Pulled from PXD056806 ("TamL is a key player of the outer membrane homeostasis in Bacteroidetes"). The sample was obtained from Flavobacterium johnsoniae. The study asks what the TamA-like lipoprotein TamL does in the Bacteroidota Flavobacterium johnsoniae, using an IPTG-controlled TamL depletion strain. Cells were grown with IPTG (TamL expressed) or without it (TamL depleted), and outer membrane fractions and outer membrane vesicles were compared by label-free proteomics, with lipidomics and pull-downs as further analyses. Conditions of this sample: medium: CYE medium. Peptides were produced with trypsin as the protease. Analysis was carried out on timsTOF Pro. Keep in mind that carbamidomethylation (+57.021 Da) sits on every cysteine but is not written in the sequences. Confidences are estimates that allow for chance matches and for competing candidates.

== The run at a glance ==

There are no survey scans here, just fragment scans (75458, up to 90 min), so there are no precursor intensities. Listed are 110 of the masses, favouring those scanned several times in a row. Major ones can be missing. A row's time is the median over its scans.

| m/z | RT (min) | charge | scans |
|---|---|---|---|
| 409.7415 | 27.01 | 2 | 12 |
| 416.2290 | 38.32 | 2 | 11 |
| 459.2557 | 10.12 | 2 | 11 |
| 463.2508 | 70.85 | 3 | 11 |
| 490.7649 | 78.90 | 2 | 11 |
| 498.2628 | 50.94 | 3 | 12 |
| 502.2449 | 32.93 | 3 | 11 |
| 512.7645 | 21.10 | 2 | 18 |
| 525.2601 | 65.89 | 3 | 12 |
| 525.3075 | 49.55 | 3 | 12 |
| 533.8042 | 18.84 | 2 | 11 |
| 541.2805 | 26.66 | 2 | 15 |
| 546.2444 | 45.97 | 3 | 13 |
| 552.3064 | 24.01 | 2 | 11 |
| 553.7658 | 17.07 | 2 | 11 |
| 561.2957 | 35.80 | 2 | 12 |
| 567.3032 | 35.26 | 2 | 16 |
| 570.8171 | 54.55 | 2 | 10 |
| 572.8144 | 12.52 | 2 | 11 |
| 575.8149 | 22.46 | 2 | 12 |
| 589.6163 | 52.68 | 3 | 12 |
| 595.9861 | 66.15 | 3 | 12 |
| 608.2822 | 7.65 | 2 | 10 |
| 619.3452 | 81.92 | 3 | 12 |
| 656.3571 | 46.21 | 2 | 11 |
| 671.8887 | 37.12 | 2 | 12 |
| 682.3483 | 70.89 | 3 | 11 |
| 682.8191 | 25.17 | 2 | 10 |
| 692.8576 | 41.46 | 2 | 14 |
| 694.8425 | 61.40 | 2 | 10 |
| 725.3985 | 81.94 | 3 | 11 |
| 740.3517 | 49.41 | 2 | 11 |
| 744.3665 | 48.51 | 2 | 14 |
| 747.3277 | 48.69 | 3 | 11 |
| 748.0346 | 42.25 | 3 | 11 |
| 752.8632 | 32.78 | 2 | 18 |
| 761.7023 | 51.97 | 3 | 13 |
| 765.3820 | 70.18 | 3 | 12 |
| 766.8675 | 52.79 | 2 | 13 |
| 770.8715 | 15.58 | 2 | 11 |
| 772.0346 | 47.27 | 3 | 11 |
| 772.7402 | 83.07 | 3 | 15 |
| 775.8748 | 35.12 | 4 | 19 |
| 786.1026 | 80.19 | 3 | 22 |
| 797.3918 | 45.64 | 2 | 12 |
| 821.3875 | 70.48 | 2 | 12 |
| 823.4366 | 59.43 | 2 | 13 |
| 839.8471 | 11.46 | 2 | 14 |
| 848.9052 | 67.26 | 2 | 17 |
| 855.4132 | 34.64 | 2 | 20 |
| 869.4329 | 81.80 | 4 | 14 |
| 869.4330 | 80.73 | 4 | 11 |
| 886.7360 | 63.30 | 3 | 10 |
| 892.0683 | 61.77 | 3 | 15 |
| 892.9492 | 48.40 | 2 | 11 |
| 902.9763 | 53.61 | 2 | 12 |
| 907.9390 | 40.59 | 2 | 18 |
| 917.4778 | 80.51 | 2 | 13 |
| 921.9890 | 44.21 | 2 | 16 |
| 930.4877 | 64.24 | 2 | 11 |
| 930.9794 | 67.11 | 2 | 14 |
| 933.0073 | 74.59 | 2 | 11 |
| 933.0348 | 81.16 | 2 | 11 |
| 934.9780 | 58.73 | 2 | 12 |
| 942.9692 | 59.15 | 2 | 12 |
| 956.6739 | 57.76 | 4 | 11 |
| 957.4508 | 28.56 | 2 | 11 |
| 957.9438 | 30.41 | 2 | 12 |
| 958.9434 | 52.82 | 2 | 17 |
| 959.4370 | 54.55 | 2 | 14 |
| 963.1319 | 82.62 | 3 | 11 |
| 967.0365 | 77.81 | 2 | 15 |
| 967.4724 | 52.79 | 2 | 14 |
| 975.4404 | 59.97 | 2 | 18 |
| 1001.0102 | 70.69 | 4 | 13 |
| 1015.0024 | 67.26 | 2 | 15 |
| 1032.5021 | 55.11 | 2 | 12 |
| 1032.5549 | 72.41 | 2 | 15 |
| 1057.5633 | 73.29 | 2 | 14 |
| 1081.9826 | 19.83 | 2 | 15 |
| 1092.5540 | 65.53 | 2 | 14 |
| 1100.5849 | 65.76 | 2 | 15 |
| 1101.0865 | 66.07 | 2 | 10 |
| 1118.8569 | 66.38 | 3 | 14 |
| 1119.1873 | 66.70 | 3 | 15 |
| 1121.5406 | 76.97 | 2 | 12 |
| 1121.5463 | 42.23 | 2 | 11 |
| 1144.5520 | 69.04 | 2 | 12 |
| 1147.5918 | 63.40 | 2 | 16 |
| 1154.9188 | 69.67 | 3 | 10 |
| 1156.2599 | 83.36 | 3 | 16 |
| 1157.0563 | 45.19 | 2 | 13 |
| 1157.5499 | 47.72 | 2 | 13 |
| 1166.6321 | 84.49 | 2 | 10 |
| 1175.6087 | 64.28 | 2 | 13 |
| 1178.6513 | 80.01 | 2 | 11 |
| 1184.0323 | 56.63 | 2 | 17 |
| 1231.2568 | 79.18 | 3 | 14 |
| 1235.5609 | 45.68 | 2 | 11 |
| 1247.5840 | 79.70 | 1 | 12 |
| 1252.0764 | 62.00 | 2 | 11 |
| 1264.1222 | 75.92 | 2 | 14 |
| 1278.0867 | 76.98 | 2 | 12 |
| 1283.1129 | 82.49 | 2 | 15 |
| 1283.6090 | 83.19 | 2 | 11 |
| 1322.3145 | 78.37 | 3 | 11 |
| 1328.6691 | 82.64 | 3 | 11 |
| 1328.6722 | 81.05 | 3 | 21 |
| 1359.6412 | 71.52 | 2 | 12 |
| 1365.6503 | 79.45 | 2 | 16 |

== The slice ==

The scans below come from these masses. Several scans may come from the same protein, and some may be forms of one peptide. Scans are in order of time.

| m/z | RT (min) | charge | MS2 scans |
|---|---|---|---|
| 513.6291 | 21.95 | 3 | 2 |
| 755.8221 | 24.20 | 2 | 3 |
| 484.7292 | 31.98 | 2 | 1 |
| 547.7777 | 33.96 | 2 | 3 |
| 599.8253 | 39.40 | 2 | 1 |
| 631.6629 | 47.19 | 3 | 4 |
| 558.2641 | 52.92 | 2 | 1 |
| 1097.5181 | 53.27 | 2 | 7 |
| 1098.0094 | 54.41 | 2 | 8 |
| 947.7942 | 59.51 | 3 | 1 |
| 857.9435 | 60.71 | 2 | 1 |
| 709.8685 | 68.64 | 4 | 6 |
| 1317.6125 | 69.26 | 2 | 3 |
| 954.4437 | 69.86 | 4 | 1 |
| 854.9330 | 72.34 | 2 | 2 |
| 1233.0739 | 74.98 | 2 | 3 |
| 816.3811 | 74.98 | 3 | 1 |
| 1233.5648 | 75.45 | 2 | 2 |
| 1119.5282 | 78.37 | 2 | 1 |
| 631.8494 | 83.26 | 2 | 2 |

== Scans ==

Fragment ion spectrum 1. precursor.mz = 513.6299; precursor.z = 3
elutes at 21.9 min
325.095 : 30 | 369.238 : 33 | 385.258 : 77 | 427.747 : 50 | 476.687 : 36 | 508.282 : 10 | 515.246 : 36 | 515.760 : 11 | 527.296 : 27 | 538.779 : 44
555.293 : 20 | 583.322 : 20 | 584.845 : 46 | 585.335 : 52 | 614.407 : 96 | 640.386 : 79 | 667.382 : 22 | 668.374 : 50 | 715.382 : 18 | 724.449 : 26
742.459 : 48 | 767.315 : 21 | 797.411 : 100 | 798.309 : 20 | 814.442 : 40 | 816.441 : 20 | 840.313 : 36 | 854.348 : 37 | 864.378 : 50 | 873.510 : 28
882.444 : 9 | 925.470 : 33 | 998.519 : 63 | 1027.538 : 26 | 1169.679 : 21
Annotation:
y3 +PIR	385.258
y5 +TK	614.407
y6 +Q	742.459
y10^2	584.845
b5	555.293
b6 +L	668.374
b7 +E	797.411
b8 +Q	925.470
y6-H2O	724.449
y7-NH3^2	427.747
y9-H2O^2	527.296
Candidates:
1) VDRPSLEQTKPIR | 99%
Source protein: TonB-dependent receptor, plug (Fjoh_0252, A5FND7)

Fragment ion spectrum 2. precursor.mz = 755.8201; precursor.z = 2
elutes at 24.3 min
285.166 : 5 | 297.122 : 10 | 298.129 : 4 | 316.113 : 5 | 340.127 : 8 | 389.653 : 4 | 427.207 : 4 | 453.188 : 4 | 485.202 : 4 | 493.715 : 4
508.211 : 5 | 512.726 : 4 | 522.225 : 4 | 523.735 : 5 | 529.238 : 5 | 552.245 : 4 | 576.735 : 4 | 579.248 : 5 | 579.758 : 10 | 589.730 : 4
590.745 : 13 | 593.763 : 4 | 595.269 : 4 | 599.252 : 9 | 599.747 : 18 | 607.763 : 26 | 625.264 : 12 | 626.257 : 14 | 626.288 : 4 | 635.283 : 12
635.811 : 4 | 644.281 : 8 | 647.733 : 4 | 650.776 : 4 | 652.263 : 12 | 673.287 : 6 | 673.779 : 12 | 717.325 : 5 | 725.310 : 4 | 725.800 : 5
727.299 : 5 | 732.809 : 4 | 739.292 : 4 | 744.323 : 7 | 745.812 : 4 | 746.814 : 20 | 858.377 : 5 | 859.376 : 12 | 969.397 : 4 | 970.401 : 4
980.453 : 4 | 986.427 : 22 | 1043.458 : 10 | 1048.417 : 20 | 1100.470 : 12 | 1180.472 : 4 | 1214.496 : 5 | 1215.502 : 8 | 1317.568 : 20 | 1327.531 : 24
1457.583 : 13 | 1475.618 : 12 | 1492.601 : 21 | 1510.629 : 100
Annotation:
y2 +MF	297.122
b2 +QR	285.166
b4 +ED	529.238
b6 +NT	744.323
b7 +N	858.377
b8 +Q	986.427
b8^2	493.715
b9 +G	1043.458
b9^2	522.225
b10 +G	1100.470
b11^2 +G	579.248
b12 +G	1214.496
b12^2	607.763
b13^2 +M	673.287
b5-H2O	625.264
b5-NH3	626.257
b6-NH3	727.299
b8-NH3	969.397
b8-NH3^2	485.202
b12-NH3^2	599.252
b13-H2O	1327.531
precursor-H2O^2	746.814
precursor	1510.629
b8-NH3+i	970.401
Candidates:
1) QREDNTNQGGGGMF | 99%
Source protein: TonB-dependent receptor, plug (Fjoh_0252, A5FND7)

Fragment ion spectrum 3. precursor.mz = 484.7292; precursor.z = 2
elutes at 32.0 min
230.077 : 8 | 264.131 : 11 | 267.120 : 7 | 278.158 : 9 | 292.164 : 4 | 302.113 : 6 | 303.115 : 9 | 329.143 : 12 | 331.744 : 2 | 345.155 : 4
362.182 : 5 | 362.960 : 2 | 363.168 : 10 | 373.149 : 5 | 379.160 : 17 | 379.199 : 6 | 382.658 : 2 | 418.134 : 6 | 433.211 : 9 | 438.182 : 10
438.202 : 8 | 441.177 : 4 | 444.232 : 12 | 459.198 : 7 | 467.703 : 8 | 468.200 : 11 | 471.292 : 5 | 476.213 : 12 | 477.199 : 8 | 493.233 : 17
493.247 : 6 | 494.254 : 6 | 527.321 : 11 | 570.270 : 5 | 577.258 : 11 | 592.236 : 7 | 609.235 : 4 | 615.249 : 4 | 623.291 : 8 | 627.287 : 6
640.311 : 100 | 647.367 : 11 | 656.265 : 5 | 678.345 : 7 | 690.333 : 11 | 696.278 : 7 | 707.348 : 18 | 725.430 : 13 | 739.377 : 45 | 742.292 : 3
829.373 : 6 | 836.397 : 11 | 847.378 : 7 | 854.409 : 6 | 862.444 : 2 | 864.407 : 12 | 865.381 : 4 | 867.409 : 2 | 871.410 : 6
Annotation:
y3 +TMK	379.199
y4 +N	493.247
y5 +F	640.311
y6 +V	739.377
y7 +D	854.409
b2 +ND	230.077
b3 +V	329.143
b4 +F	476.213
y5-NH3	623.291
y7-H2O	836.397
FNT-H2O internal	345.155
FNT internal	363.168
Candidates:
1) NDVFNTMK | 99%
Source protein: TonB-dependent receptor, plug (Fjoh_0252, A5FND7)

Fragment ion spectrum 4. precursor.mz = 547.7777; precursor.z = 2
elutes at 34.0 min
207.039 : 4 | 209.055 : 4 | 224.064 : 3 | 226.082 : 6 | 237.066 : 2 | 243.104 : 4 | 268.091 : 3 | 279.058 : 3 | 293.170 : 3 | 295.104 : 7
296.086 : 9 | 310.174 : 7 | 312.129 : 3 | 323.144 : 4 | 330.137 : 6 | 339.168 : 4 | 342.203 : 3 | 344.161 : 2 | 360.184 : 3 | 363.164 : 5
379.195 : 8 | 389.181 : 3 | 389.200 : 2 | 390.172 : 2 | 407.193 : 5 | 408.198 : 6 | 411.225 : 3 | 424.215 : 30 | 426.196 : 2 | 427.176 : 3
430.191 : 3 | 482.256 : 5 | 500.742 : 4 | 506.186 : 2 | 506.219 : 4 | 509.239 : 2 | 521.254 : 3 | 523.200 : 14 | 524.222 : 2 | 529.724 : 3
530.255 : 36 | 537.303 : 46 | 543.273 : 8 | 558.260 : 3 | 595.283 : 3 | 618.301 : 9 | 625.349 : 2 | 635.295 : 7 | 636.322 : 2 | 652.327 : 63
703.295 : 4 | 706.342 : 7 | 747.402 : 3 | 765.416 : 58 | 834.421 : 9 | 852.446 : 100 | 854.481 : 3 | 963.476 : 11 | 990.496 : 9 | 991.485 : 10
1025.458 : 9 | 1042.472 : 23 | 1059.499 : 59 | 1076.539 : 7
Annotation:
y2 +YK	310.174
y3 +N	424.215
y4 +L	537.303
y5 +D	652.327
y6 +L	765.416
y7 +S	852.446
b2 +NQ	243.104
b3 +S	330.137
b5 +LD	558.260
y3-NH3	407.193
y5-NH3	635.295
y6-H2O	747.402
y7-H2O	834.421
y8-NH3	963.476
b2-NH3	226.082
b3-H2O	312.129
b4-NH3	426.196
a5	530.255
LDL internal	342.203
DLNY internal	506.219
Candidates:
1) NQSLDLNYK | 99%
Source protein: TonB-dependent receptor, plug (Fjoh_0252, A5FND7)

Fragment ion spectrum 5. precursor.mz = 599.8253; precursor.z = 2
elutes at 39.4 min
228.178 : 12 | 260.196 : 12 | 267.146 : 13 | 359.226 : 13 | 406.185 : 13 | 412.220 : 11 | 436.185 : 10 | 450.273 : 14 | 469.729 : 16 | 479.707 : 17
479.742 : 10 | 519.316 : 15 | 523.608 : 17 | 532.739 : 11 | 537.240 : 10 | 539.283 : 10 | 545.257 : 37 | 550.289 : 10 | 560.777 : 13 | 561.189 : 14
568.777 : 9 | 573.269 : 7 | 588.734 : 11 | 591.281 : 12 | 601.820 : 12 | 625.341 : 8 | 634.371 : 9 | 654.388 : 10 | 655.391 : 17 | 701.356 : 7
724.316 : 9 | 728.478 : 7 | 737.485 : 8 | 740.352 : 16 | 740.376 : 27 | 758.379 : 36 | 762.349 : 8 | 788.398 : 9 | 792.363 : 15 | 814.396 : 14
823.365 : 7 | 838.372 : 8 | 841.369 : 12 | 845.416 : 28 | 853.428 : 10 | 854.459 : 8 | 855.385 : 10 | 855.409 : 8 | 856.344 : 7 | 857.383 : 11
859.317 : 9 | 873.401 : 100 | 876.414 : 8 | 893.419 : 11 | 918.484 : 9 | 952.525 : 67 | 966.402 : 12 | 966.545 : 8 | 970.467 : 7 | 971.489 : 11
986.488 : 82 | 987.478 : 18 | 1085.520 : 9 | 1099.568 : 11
Annotation:
y5	545.257
y6 +R	701.356
y7 +G	758.379
y8 +D	873.401
y9 +I	986.488
y10 +L	1099.568
y10^2	550.289
b6	654.388
b9 +PSN	952.525
y7-H2O	740.376
y8-H2O	855.385
PSNI internal	412.220
Candidates:
1) VLIDGRPSNID | 99%
Source protein: TonB-dependent receptor, plug (Fjoh_0252, A5FND7)

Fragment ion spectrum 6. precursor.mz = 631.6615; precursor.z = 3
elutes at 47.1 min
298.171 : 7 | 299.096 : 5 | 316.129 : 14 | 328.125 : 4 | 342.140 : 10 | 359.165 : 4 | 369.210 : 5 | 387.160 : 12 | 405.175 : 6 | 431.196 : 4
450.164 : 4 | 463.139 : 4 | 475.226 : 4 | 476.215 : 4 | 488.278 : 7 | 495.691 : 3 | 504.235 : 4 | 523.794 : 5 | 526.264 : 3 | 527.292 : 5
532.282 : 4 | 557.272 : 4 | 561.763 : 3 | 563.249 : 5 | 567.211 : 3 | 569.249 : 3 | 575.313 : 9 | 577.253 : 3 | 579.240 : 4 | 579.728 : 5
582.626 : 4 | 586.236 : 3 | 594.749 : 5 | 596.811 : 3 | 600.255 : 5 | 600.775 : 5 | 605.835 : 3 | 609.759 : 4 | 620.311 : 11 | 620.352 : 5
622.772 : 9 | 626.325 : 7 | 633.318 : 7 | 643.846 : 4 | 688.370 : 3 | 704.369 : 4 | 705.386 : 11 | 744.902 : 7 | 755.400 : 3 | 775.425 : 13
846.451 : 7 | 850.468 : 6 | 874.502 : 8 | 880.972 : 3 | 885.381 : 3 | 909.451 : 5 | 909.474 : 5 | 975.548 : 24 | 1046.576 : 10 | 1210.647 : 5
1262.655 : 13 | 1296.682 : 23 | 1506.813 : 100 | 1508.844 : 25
Annotation:
y5	575.313
y7 +SL	775.425
y8 +V	874.502
y9 +T	975.548
y9^2	488.278
y10 +A	1046.576
y10^2	523.794
y12 +SY	1296.682
y13^2 +I	705.386
y14 +P	1506.813
y16^2 +NA	846.451
b3 +SNN	316.129
b4 +A	387.160
y11-NH3^2	596.811
y14-H2O^2	744.902
b3-NH3	299.096
a4	359.165
APIS internal	369.210
Candidates:
1) SNNAPISYATVSLKENGK | 99%
Source protein: TonB-dependent receptor, plug (Fjoh_0252, A5FND7)

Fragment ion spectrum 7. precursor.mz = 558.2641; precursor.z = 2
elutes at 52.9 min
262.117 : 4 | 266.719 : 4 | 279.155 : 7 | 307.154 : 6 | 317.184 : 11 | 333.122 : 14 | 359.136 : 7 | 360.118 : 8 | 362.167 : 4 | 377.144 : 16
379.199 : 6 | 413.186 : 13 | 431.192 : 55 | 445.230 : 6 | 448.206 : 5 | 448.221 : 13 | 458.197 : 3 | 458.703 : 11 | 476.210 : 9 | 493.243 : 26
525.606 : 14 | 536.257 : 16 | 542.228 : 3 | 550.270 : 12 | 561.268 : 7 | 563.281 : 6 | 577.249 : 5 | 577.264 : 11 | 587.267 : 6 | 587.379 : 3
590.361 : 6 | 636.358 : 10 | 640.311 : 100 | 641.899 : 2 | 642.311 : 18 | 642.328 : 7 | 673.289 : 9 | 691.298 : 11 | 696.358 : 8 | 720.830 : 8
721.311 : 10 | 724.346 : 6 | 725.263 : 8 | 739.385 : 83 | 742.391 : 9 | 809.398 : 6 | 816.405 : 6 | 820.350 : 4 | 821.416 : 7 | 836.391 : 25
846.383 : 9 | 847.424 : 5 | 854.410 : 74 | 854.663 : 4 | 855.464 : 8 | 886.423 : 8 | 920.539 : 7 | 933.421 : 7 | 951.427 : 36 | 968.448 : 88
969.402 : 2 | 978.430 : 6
Compared with scan 3, this peptide measures about 147.07 Da heavier. Recurring here: that scan's y3, y4, y5, y6 and y7. Moved by the same mass: that scan's b2 to 377.144 (b3 here), b3 to 476.210 (b4 here).
Annotation:
y3 +TMK	379.199
y4 +N	493.243
y5 +F	640.311
y6 +V	739.385
y7 +D	854.410
y8 +N	968.448
b2 +FN	262.117
b3 +D	377.144
b4 +V	476.210
b8	969.402
y7-H2O	836.391
y8-NH3	951.427
b3-H2O	359.136
b3-NH3	360.118
b4-H2O	458.197
b7-H2O	820.350
a4	448.221
DVF internal	362.167
Candidates:
1) FNDVFNTMK | 99%
Source protein: TonB-dependent receptor, plug (Fjoh_0252, A5FND7)

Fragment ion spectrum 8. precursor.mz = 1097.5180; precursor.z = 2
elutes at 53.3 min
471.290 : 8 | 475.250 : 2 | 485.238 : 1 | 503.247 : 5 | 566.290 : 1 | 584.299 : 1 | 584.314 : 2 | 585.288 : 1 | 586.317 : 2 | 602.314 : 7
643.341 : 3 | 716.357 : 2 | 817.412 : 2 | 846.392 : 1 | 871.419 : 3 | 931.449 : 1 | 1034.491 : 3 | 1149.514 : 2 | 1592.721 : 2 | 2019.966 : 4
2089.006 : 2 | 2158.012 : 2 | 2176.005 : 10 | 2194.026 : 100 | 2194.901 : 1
Annotation:
y4	471.290
y5 +D	586.317
y6 +G	643.341
y8 +NN	871.419
y9 +Y	1034.491
y10 +D	1149.514
y14	1592.721
y15^2 +V	846.392
y17^2 +GI	931.449
y19 +GT	2019.966
b6	503.247
b7 +V	602.314
b8 +N	716.357
b9 +T	817.412
y20-H2O	2089.006
b6-H2O	485.238
b7-H2O	584.299
a6	475.250
precursor	2194.026
Candidates:
1) SSGTGIVNTDIDYNNGDPNIK | 99%
Source protein: TonB-dependent receptor, plug (Fjoh_0252, A5FND7)

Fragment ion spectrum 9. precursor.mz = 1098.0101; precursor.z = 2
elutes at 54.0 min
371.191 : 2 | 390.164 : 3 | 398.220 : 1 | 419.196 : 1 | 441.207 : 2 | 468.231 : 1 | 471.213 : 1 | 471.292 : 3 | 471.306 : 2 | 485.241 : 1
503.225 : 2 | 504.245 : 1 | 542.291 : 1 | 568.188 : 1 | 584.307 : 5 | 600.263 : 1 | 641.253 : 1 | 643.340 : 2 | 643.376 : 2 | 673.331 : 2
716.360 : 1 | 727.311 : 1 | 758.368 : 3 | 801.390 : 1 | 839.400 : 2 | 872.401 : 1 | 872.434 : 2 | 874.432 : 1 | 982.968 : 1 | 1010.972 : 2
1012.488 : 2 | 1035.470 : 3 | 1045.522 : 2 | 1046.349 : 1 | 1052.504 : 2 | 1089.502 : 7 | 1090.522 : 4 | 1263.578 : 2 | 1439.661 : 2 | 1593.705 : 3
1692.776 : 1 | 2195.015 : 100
Against scan 8, this peptide measures about 0.98 Da heavier. The peaks in common include that scan's b8, y4 and y6. Shifted by that mass: that scan's y8 to 872.401, y9 to 1035.470, y14 to 1593.705.
Annotation:
y4	471.292
y6 +GD	643.340
y7 +N(deam)	758.368
y8 +N	872.401
y9 +Y	1035.470
y11 +ID	1263.578
y14 +NTD	1593.705
y15 +V	1692.776
y19^2	1010.972
b5	390.164
b8 +IVN	716.360
b11 +TDI	1045.522
b6-H2O	485.241
b7-H2O	584.307
precursor-NH3^2	1089.502
precursor	2195.015
Candidates:
1) SSGTGIVNTDIDYNN(deam)GDPNIK | 98%
Source protein: TonB-dependent receptor, plug (Fjoh_0252, A5FND7)

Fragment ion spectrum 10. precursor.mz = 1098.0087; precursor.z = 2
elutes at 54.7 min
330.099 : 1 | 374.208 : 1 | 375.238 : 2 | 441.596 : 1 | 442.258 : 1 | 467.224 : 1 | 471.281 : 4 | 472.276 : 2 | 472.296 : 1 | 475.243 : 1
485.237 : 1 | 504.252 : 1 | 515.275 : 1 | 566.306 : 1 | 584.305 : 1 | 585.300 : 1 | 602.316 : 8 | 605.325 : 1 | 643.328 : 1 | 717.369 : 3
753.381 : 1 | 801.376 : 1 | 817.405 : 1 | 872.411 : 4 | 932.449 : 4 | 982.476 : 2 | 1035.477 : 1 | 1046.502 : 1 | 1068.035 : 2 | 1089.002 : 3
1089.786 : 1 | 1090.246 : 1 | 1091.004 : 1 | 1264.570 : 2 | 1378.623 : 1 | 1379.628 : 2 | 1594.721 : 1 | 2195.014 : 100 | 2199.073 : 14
Against scan 8, this peptide measures about 0.98 Da heavier. Recurring here: that scan's b7 and b9. Moved by the same mass: scan 8's y4 to 472.276, y8 to 872.411, y9 to 1035.477.
Annotation:
y4	472.276
y8	872.411
y9 +Y	1035.477
y12 +DID	1378.623
y18^2	982.476
b7	602.316
b9 +NT	817.405
b10 +D	932.449
b6-H2O	485.237
b7-H2O	584.305
precursor-H2O^2	1089.002
precursor	2195.014
y12+i	1379.628
Candidates:
1) SSGTGIVNTDIDYNNGDPN(deam)IK | 65%
2) SSGTGIVNTDIDYNN(deam)GDPNIK | 15%
Source protein: TonB-dependent receptor, plug (Fjoh_0252, A5FND7), if the peptide is right

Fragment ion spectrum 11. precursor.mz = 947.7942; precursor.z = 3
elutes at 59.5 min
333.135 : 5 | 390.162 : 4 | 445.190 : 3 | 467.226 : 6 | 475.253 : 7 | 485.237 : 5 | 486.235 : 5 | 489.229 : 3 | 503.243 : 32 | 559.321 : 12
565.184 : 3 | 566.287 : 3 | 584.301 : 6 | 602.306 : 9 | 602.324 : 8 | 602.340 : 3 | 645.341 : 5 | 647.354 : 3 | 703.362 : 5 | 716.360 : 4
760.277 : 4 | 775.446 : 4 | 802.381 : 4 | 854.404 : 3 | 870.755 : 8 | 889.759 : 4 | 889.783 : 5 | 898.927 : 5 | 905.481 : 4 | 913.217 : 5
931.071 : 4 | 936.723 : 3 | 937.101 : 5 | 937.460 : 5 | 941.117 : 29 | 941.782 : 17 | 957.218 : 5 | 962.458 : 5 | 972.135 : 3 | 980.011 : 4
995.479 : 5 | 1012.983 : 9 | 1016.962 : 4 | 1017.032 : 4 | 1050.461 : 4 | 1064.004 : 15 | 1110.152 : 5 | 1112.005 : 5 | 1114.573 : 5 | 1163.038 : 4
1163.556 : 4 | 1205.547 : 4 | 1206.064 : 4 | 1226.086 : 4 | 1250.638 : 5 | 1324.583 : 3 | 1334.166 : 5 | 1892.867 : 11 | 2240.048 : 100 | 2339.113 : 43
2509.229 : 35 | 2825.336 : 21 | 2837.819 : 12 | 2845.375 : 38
Against scan 9, the neutral mass is about 646.36 Da heavier. Recurring here: that scan's b5 and b8. Moved by the same mass, divided by the ion's charge: that scan's y14 to 2240.048 (y19 here), y15 to 2339.113 (y20 here), y19^2 to 1334.166 (y24^2 here).
Annotation:
y9^2	559.321
y11^2 +GD	645.341
y15^2	898.927
y17^2 +DI	1012.983
y19 +NT	2240.048
y20 +V	2339.113
y22 +GI	2509.229
y23^3 +T	870.755
y24^2 +G	1334.166
b4	333.135
b5 +G	390.162
b6 +I	503.243
b7 +V	602.306
b8 +N	716.360
y19-NH3^2	1112.005
b6-H2O	485.237
b7-H2O	584.301
a6	475.253
precursor-H2O^3	941.782
TDID internal	445.190
Candidates:
1) SSGTGIVNTDIDYNN(deam)GDPNIKNIYQK | 75%
2) SSGTGIVNTDIDYN(deam)NGDPNIKNIYQK | 10%
Source protein: TonB-dependent receptor, plug (Fjoh_0252, A5FND7)

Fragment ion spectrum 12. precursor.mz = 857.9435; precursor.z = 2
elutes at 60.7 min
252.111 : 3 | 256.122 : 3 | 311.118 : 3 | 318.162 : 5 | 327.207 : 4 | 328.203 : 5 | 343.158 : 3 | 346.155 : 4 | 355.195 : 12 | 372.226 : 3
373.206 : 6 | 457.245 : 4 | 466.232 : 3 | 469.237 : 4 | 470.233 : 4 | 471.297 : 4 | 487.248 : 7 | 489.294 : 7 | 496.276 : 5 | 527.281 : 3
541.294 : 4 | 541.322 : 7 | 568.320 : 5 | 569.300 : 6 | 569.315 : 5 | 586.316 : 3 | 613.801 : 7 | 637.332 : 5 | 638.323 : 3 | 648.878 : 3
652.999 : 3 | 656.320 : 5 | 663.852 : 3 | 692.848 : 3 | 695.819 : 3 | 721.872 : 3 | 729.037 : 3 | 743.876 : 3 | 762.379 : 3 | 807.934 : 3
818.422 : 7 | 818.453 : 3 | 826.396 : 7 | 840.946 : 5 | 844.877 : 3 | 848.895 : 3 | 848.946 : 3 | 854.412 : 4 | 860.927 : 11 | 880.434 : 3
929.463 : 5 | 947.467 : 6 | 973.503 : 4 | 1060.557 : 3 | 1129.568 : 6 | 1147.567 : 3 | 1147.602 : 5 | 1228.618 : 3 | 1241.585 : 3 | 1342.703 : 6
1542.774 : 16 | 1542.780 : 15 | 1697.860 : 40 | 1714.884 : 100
Annotation:
y4	489.294
y7 +EEA	818.422
y8 +E	947.467
y9 +L	1060.557
y10 +S(-h2o)	1129.568
y11 +V	1228.618
y12 +N	1342.703
y14 +TV	1542.780
b4	373.206
b5 +N	487.248
b6 +V	586.316
y4-H2O	471.297
y8-H2O	929.463
b4-H2O	355.195
b5-H2O	469.237
b5-NH3	470.233
b6-H2O	568.320
b6-NH3	569.300
b7-H2O	637.332
b7-NH3	638.323
b9-NH3	880.434
precursor-H2O^2	848.946
precursor	1714.884
Candidates:
1) TATVNVS(-h2o)LEEEATQLK | 90%
Source protein: TonB-dependent receptor, plug (Fjoh_0252, A5FND7)

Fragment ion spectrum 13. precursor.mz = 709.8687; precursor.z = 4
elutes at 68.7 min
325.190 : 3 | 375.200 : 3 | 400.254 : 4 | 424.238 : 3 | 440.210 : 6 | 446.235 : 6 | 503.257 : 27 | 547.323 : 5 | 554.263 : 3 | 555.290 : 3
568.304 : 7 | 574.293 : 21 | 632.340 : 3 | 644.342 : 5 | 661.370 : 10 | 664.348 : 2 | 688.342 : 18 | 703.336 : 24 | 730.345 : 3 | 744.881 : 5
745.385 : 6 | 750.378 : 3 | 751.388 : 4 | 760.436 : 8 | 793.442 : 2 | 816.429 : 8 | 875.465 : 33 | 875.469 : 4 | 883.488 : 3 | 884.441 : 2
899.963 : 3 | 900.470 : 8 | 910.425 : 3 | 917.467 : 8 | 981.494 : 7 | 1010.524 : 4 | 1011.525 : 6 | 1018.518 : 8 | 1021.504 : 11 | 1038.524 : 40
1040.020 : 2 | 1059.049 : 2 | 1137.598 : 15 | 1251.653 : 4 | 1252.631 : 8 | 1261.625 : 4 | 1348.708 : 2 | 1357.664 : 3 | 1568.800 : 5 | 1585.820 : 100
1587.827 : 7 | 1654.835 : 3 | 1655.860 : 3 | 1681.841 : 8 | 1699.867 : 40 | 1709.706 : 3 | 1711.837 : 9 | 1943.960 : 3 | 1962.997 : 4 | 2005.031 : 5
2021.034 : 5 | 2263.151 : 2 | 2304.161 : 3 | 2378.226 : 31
Annotation:
y3 +EAR	375.200
y4 +A	446.235
y5 +G	503.257
y6 +A	574.293
y7 +E	703.336
y8 +L	816.429
y9 +T	917.467
y10 +T	1018.518
y12 +DK	1261.625
y13^2 +N	688.342
y14^2 +L	744.881
y15 +P	1585.820
y16 +N	1699.867
y17^2 +V	899.963
y18^2 +Y	981.494
b4	400.254
b5 +F	547.323
b6 +N	661.370
b7 +V	760.436
b8 +D	875.465
b9 +Y	1038.524
b10 +V	1137.598
b11 +N	1251.653
b12 +P	1348.708
b18	2021.034
b20 +LE	2263.151
y13-H2O	1357.664
y15-NH3	1568.800
y16-H2O	1681.841
y18-H2O	1943.960
b6-NH3	644.342
b9-NH3	1021.504
b19-NH3^2	1059.049
a9	1010.524
PLND internal	440.210
PLNDK internal	568.304
y14^2+i	745.385
Candidates:
1) KLGTFNVDYVNPLNDKTTLEAGAEAR | 99%
Source protein: TonB-dependent receptor, plug (Fjoh_0252, A5FND7)

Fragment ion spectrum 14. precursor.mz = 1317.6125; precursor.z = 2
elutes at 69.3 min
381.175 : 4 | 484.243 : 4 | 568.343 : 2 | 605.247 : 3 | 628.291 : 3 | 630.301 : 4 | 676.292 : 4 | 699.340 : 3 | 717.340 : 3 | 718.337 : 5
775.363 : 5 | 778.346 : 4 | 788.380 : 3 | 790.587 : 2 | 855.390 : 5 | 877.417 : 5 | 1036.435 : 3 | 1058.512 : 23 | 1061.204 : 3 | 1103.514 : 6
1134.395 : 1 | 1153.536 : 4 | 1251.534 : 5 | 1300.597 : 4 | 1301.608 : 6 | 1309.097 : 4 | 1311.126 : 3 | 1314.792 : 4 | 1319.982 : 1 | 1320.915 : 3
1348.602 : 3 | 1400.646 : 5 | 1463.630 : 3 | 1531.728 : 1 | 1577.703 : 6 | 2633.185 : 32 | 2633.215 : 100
Annotation:
y7	775.363
y10 +PSV	1058.512
y13 +NN(deam)I	1400.646
y14 +M	1531.728
b7	630.301
b8 +S	717.340
b9 +A	788.380
b12 +SDI	1103.514
b14 +MN	1348.602
b15 +N(deam)	1463.630
b5-H2O	484.243
b8-H2O	699.340
precursor-NH3^2	1309.097
Candidates:
1) DLTTAGASASDIMNN(deam)IPSVNVDQDGK | 85%
Source protein: TonB-dependent receptor, plug (Fjoh_0252, A5FND7)

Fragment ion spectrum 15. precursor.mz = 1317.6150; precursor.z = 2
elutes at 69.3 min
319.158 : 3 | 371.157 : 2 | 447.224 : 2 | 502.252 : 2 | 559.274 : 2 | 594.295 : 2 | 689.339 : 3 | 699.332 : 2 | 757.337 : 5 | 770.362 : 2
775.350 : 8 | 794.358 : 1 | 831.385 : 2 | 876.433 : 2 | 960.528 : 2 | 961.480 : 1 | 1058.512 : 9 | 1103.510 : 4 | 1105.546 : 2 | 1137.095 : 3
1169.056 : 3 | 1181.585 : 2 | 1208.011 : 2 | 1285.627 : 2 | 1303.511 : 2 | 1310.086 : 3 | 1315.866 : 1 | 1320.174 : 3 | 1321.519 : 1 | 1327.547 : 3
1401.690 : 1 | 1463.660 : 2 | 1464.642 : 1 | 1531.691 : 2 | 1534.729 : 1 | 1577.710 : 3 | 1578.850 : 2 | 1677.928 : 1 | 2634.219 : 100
The same precursor as scan 14 and at about the same time. A modification may sit on another residue here, which would move the fragments between the two sites. Recurring here: that scan's b12, b15, y7 and y10.
Annotation:
y3 +DGK	319.158
y4 +Q	447.224
y7 +NVD	775.350
y10 +PSV	1058.512
y12 +NI	1285.627
y14 +MN(deam)	1531.691
b5	502.252
b6 +G	559.274
b12	1103.510
b15 +MN(deam)N	1463.660
y7-H2O	757.337
b8-H2O	699.332
b9-H2O	770.362
precursor	2634.219
Candidates:
1) DLTTAGASASDIMN(deam)NIPSVNVDQDGK | 80%
2) DLTTAGASASDIMNN(deam)IPSVNVDQDGK | 10%
Source protein: TonB-dependent receptor, plug (Fjoh_0252, A5FND7)

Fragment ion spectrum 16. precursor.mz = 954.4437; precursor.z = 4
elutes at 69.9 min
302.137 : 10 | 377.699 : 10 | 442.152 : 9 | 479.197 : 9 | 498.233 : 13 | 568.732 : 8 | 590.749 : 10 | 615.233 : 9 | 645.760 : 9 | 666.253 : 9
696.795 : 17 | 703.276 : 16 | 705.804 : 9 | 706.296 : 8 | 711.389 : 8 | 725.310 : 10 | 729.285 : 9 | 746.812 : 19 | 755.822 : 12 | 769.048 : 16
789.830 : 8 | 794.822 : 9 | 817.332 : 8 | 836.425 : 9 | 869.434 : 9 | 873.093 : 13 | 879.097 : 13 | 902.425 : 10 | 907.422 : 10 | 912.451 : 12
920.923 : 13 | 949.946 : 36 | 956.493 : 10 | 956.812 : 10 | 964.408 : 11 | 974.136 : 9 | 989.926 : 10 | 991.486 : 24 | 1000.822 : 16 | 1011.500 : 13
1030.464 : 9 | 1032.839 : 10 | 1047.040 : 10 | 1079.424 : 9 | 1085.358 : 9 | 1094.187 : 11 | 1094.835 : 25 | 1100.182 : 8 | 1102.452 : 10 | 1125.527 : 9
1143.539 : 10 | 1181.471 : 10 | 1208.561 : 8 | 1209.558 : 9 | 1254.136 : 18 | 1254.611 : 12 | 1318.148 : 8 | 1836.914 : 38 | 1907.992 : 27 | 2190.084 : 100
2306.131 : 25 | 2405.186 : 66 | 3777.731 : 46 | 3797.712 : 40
Annotation:
y14^2	869.434
y15 +V	1836.914
y16 +A	1907.992
y17^2 +N	1011.500
y18^2 +A	1047.040
y19 +P	2190.084
y20^3 +N(deam)	769.048
y22^2 +TT	1254.136
y22^3	836.425
y23^2 +Q	1318.148
y23^3	879.097
y29^3	1100.182
b3 +TAE	302.137
b7	703.276
b8 +N	817.332
b9 +F	964.408
b10 +D	1079.424
y9-H2O	1143.539
b6-NH3	615.233
precursor-H2O^4	949.946
Candidates:
1) TAESQDANFDTQTTN(deam)PANAVNSVIYNDYIHESRK | 80%
Source protein: TonB-dependent receptor, plug (Fjoh_0252, A5FND7), if the peptide is right

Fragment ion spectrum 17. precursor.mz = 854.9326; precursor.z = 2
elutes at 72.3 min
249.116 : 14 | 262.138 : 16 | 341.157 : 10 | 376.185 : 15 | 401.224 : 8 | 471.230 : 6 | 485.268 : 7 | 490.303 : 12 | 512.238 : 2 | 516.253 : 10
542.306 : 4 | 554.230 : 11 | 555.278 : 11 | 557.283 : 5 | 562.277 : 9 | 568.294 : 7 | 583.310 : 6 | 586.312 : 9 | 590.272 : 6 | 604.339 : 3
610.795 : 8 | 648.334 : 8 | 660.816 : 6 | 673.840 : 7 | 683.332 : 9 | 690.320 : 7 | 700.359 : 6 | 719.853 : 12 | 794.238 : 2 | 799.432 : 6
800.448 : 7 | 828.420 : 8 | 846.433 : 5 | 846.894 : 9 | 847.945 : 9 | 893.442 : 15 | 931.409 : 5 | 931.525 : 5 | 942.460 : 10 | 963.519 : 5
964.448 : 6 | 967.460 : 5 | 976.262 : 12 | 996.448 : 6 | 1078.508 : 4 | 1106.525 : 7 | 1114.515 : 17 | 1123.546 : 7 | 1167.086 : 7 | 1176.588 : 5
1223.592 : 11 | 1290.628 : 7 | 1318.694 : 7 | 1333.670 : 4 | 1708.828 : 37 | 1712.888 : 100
Annotation:
y2 +DK	262.138
y3 +N	376.185
y5 +PL	586.312
y6 +N	700.359
y7 +V	799.432
y10 +VDY	1176.588
y11 +N	1290.628
b10	1123.546
b12 +PL	1333.670
y6-NH3	683.332
b4-H2O	401.224
b5-NH3	516.253
b10-NH3	1106.525
precursor-NH3^2	846.433
Candidates:
1) LGTFNVDYVNPLNDK | 99%
Source protein: TonB-dependent receptor, plug (Fjoh_0252, A5FND7)

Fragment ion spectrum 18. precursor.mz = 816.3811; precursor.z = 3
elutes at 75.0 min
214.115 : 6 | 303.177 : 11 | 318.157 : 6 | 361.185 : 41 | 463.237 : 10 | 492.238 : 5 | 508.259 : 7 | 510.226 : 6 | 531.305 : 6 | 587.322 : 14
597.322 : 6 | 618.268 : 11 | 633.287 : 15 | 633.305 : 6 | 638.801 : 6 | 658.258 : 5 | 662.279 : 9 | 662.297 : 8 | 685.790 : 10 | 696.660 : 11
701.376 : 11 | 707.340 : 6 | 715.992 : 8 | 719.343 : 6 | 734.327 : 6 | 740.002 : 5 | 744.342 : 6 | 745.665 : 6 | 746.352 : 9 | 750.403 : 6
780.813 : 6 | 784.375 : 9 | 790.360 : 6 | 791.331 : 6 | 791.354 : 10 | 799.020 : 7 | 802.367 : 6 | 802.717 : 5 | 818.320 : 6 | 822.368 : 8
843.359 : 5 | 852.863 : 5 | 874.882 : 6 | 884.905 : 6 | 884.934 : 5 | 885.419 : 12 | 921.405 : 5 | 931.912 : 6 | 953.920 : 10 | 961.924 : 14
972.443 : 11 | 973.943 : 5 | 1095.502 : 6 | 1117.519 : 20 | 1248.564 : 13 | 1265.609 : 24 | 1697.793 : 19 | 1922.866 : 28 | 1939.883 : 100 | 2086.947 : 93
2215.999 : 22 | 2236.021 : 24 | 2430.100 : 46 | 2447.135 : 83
Annotation:
y2 +QR	303.177
y5 +GNI	587.322
y6 +N	701.376
y11	1265.609
y11^2	633.305
y15	1697.793
y16^2 +A	884.905
y18 +GN	1939.883
y19 +F	2086.947
y20^2 +F	1117.519
b2 +VN	214.115
b3 +F	361.185
b4 +F	508.259
b9	921.405
y11-NH3	1248.564
y18-NH3	1922.866
y18-NH3^2	961.924
y20-H2O	2215.999
b6-NH3	662.297
b8-NH3	790.360
precursor	2447.135
Candidates:
1) VNFFGNAGNNFGT(-h2o)YFNNGNIQR | 35%
Source protein: TonB-dependent receptor, plug (Fjoh_0252, A5FND7), if the peptide is right

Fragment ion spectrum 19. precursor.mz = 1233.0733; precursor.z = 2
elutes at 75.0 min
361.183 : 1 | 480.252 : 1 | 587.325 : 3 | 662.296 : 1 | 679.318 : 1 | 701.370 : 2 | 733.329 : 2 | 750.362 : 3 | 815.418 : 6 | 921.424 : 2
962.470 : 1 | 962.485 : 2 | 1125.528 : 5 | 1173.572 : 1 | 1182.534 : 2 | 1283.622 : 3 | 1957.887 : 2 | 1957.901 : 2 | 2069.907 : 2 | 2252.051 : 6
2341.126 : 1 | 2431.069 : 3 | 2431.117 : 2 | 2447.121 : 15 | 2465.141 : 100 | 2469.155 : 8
Annotation:
y5	587.325
y6 +N	701.370
y7 +N	815.418
y8 +F	962.485
y9 +Y	1125.528
y11 +GT	1283.622
y18	1957.887
y20 +FF	2252.051
b3 +VNF	361.183
b6 +FGN	679.318
b7 +A	750.362
b9 +GN	921.424
b11 +NF	1182.534
b6-NH3	662.296
b7-NH3	733.329
precursor	2465.141
Candidates:
1) VNFFGNAGNNFGTYFNNGNIQR | 99%
Source protein: TonB-dependent receptor, plug (Fjoh_0252, A5FND7)

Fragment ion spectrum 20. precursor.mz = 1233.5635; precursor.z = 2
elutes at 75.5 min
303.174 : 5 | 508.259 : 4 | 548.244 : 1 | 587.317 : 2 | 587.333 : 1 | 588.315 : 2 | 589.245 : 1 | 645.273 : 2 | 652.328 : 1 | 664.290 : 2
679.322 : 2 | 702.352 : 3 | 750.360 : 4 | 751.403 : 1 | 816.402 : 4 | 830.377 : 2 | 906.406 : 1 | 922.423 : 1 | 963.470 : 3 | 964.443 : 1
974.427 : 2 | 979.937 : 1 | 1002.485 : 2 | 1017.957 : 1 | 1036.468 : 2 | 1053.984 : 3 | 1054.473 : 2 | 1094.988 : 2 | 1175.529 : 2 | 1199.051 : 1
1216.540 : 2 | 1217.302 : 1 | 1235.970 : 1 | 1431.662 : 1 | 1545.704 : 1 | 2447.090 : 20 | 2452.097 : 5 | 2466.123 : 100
Relative to scan 19, the neutral mass is about 0.98 Da heavier. Recurring here: scan 19's b6, b7 and y5. Shifted by that mass: that scan's y6 to 702.352, y7 to 816.402, y8 to 963.470.
Annotation:
y2 +QR	303.174
y5 +GNI	587.333
y6 +N(deam)	702.352
y7 +N	816.402
y8 +F	963.470
y12	1431.662
y13 +N	1545.704
y14^2 +N	830.377
y18^2	979.937
b4	508.259
b6 +GN	679.322
b7 +A	750.360
y21-NH3^2	1175.529
b5-NH3	548.244
precursor	2466.123
Candidates:
1) VNFFGNAGNNFGTYFNN(deam)GNIQR | 80%
2) VNFFGNAGNNFGTYFNNGN(deam)IQR | 15%
Source protein: TonB-dependent receptor, plug (Fjoh_0252, A5FND7)

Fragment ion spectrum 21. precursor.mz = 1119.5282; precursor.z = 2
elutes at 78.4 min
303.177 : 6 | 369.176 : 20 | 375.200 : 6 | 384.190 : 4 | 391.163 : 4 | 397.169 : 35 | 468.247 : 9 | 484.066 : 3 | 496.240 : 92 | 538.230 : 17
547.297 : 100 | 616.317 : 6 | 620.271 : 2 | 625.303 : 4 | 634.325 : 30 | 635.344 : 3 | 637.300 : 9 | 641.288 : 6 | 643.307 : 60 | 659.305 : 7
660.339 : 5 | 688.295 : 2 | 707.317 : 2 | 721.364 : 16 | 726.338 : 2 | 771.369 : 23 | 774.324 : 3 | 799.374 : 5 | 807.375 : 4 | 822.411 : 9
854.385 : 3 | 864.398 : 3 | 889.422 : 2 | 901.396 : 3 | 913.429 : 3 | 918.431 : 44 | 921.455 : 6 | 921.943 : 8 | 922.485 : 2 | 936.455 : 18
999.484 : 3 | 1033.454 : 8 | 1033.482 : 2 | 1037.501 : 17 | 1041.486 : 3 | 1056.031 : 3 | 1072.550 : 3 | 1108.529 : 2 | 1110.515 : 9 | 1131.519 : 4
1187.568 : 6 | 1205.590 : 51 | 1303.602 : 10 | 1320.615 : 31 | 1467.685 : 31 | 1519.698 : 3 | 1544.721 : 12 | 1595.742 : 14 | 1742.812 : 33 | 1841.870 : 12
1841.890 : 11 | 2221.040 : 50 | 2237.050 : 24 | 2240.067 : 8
Annotation:
y2 +QR	303.177
y4 +PF	547.297
y5 +S	634.325
y6 +S	721.364
y7 +T	822.411
y8 +N	936.455
y9 +T	1037.501
y10 +A	1108.529
y11 +P	1205.590
y12 +D	1320.615
y13 +F	1467.685
y14 +Q	1595.742
y15 +F	1742.812
y16 +V	1841.890
y16^2	921.455
y18^2 +GV	999.484
b4	397.169
b5 +V	496.240
b6 +F	643.307
b7 +Q	771.369
b8 +F	918.431
b9 +D	1033.454
y5-H2O	616.317
y11-H2O	1187.568
y12-NH3	1303.602
b6-H2O	625.303
b8-NH3	901.396
a4	369.176
a5	468.247
precursor-H2O^2	1110.515
VFQ internal	375.200
PATN internal	384.190
QFD internal	391.163
FQFD internal	538.230
Candidates:
1) (pyro)-QEGVVFQFDPATNTSSPFQR | 99%
Source protein: TonB-dependent receptor, plug (Fjoh_0252, A5FND7)

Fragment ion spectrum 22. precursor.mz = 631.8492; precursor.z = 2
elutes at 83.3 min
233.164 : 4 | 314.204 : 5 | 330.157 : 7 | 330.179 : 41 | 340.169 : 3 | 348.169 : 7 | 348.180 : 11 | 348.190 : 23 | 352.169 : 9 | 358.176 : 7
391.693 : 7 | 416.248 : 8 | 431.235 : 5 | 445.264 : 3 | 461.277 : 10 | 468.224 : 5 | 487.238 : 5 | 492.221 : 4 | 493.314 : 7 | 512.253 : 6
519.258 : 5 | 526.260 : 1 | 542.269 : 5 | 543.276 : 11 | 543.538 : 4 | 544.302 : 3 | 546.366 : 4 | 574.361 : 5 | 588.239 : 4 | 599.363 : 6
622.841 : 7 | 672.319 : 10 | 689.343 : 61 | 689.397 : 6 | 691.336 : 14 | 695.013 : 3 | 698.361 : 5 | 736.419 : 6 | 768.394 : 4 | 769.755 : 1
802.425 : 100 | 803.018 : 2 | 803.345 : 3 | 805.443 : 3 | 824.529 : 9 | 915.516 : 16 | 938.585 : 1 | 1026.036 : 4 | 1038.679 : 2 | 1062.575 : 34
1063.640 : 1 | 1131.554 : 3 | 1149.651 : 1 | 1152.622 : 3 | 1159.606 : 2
Annotation:
y4	542.269
y5 +F	689.343
y6 +L	802.425
y7 +L	915.516
y8 +F	1062.575
b3 +LSF	348.190
b4 +L	461.277
b5 +L	574.361
y3-NH3	468.224
y5-NH3	672.319
b3-H2O	330.179
a5	546.366
precursor-H2O^2	622.841
FGF internal	352.169
Candidates:
1) LSFLLFGFYR | 99%
Source protein: TonB-dependent receptor, plug (Fjoh_0252, A5FND7)

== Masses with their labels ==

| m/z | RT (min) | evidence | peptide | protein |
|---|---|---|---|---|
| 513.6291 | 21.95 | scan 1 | VDRPSLEQTKPIR | TonB-dependent receptor, plug (A5FND7) |
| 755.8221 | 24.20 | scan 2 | QREDNTNQGGGGMF | TonB-dependent receptor, plug (A5FND7) |
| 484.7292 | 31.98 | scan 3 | NDVFNTMK | TonB-dependent receptor, plug (A5FND7) |
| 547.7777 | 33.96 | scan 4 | NQSLDLNYK | TonB-dependent receptor, plug (A5FND7) |
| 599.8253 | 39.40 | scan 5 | VLIDGRPSNID | TonB-dependent receptor, plug (A5FND7) |
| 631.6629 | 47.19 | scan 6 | SNNAPISYATVSLKENGK | TonB-dependent receptor, plug (A5FND7) |
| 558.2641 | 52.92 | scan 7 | FNDVFNTMK | TonB-dependent receptor, plug (A5FND7) |
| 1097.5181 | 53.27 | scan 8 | SSGTGIVNTDIDYNNGDPNIK | TonB-dependent receptor, plug (A5FND7) |
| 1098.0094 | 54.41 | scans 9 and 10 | SSGTGIVNTDIDYNN(deam)GDPNIK | TonB-dependent receptor, plug (A5FND7) |
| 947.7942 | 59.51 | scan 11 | SSGTGIVNTDIDYNN(deam)GDPNIKNIYQK (site uncertain) | TonB-dependent receptor, plug (A5FND7) |
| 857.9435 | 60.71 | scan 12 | TATVNVS(-h2o)LEEEATQLK | TonB-dependent receptor, plug (A5FND7) |
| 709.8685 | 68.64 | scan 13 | KLGTFNVDYVNPLNDKTTLEAGAEAR | TonB-dependent receptor, plug (A5FND7) |
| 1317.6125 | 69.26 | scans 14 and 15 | DLTTAGASASDIMNN(deam)IPSVNVDQDGK | TonB-dependent receptor, plug (A5FND7) |
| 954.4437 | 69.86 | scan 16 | TAESQDANFDTQTTN(deam)PANAVNSVIYNDYIHESRK (uncertain) | TonB-dependent receptor, plug (A5FND7), if the peptide is right |
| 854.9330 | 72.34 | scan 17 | LGTFNVDYVNPLNDK | TonB-dependent receptor, plug (A5FND7) |
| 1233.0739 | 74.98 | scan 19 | VNFFGNAGNNFGTYFNNGNIQR | TonB-dependent receptor, plug (A5FND7) |
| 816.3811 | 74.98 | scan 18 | VNFFGNAGNNFGT(-h2o)YFNNGNIQR (only a guess) | TonB-dependent receptor, plug (A5FND7), if the peptide is right |
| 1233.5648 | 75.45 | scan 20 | VNFFGNAGNNFGTYFNN(deam)GNIQR (site uncertain) | TonB-dependent receptor, plug (A5FND7) |
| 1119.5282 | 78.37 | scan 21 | (pyro)-QEGVVFQFDPATNTSSPFQR | TonB-dependent receptor, plug (A5FND7) |
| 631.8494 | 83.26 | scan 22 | LSFLLFGFYR | TonB-dependent receptor, plug (A5FND7) |

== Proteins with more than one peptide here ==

- Scans 1, 2, 3, 4, 5, 6, 7, 8, 9, 11, 12, 13, 14, 15, 17, 19, 20, 21 and 22: 16 peptides of TonB-dependent receptor, plug (Fjoh_0252, A5FND7). These scans cover residues 33-50, 97-112, 137-162, 173-183, 247-255, 259-280, 323-348, 417-442, 541-553, 658-677, 698-707, 742-750 and 792-805 of its 805 residues. Scans 10, 16 and 18 may belong here too.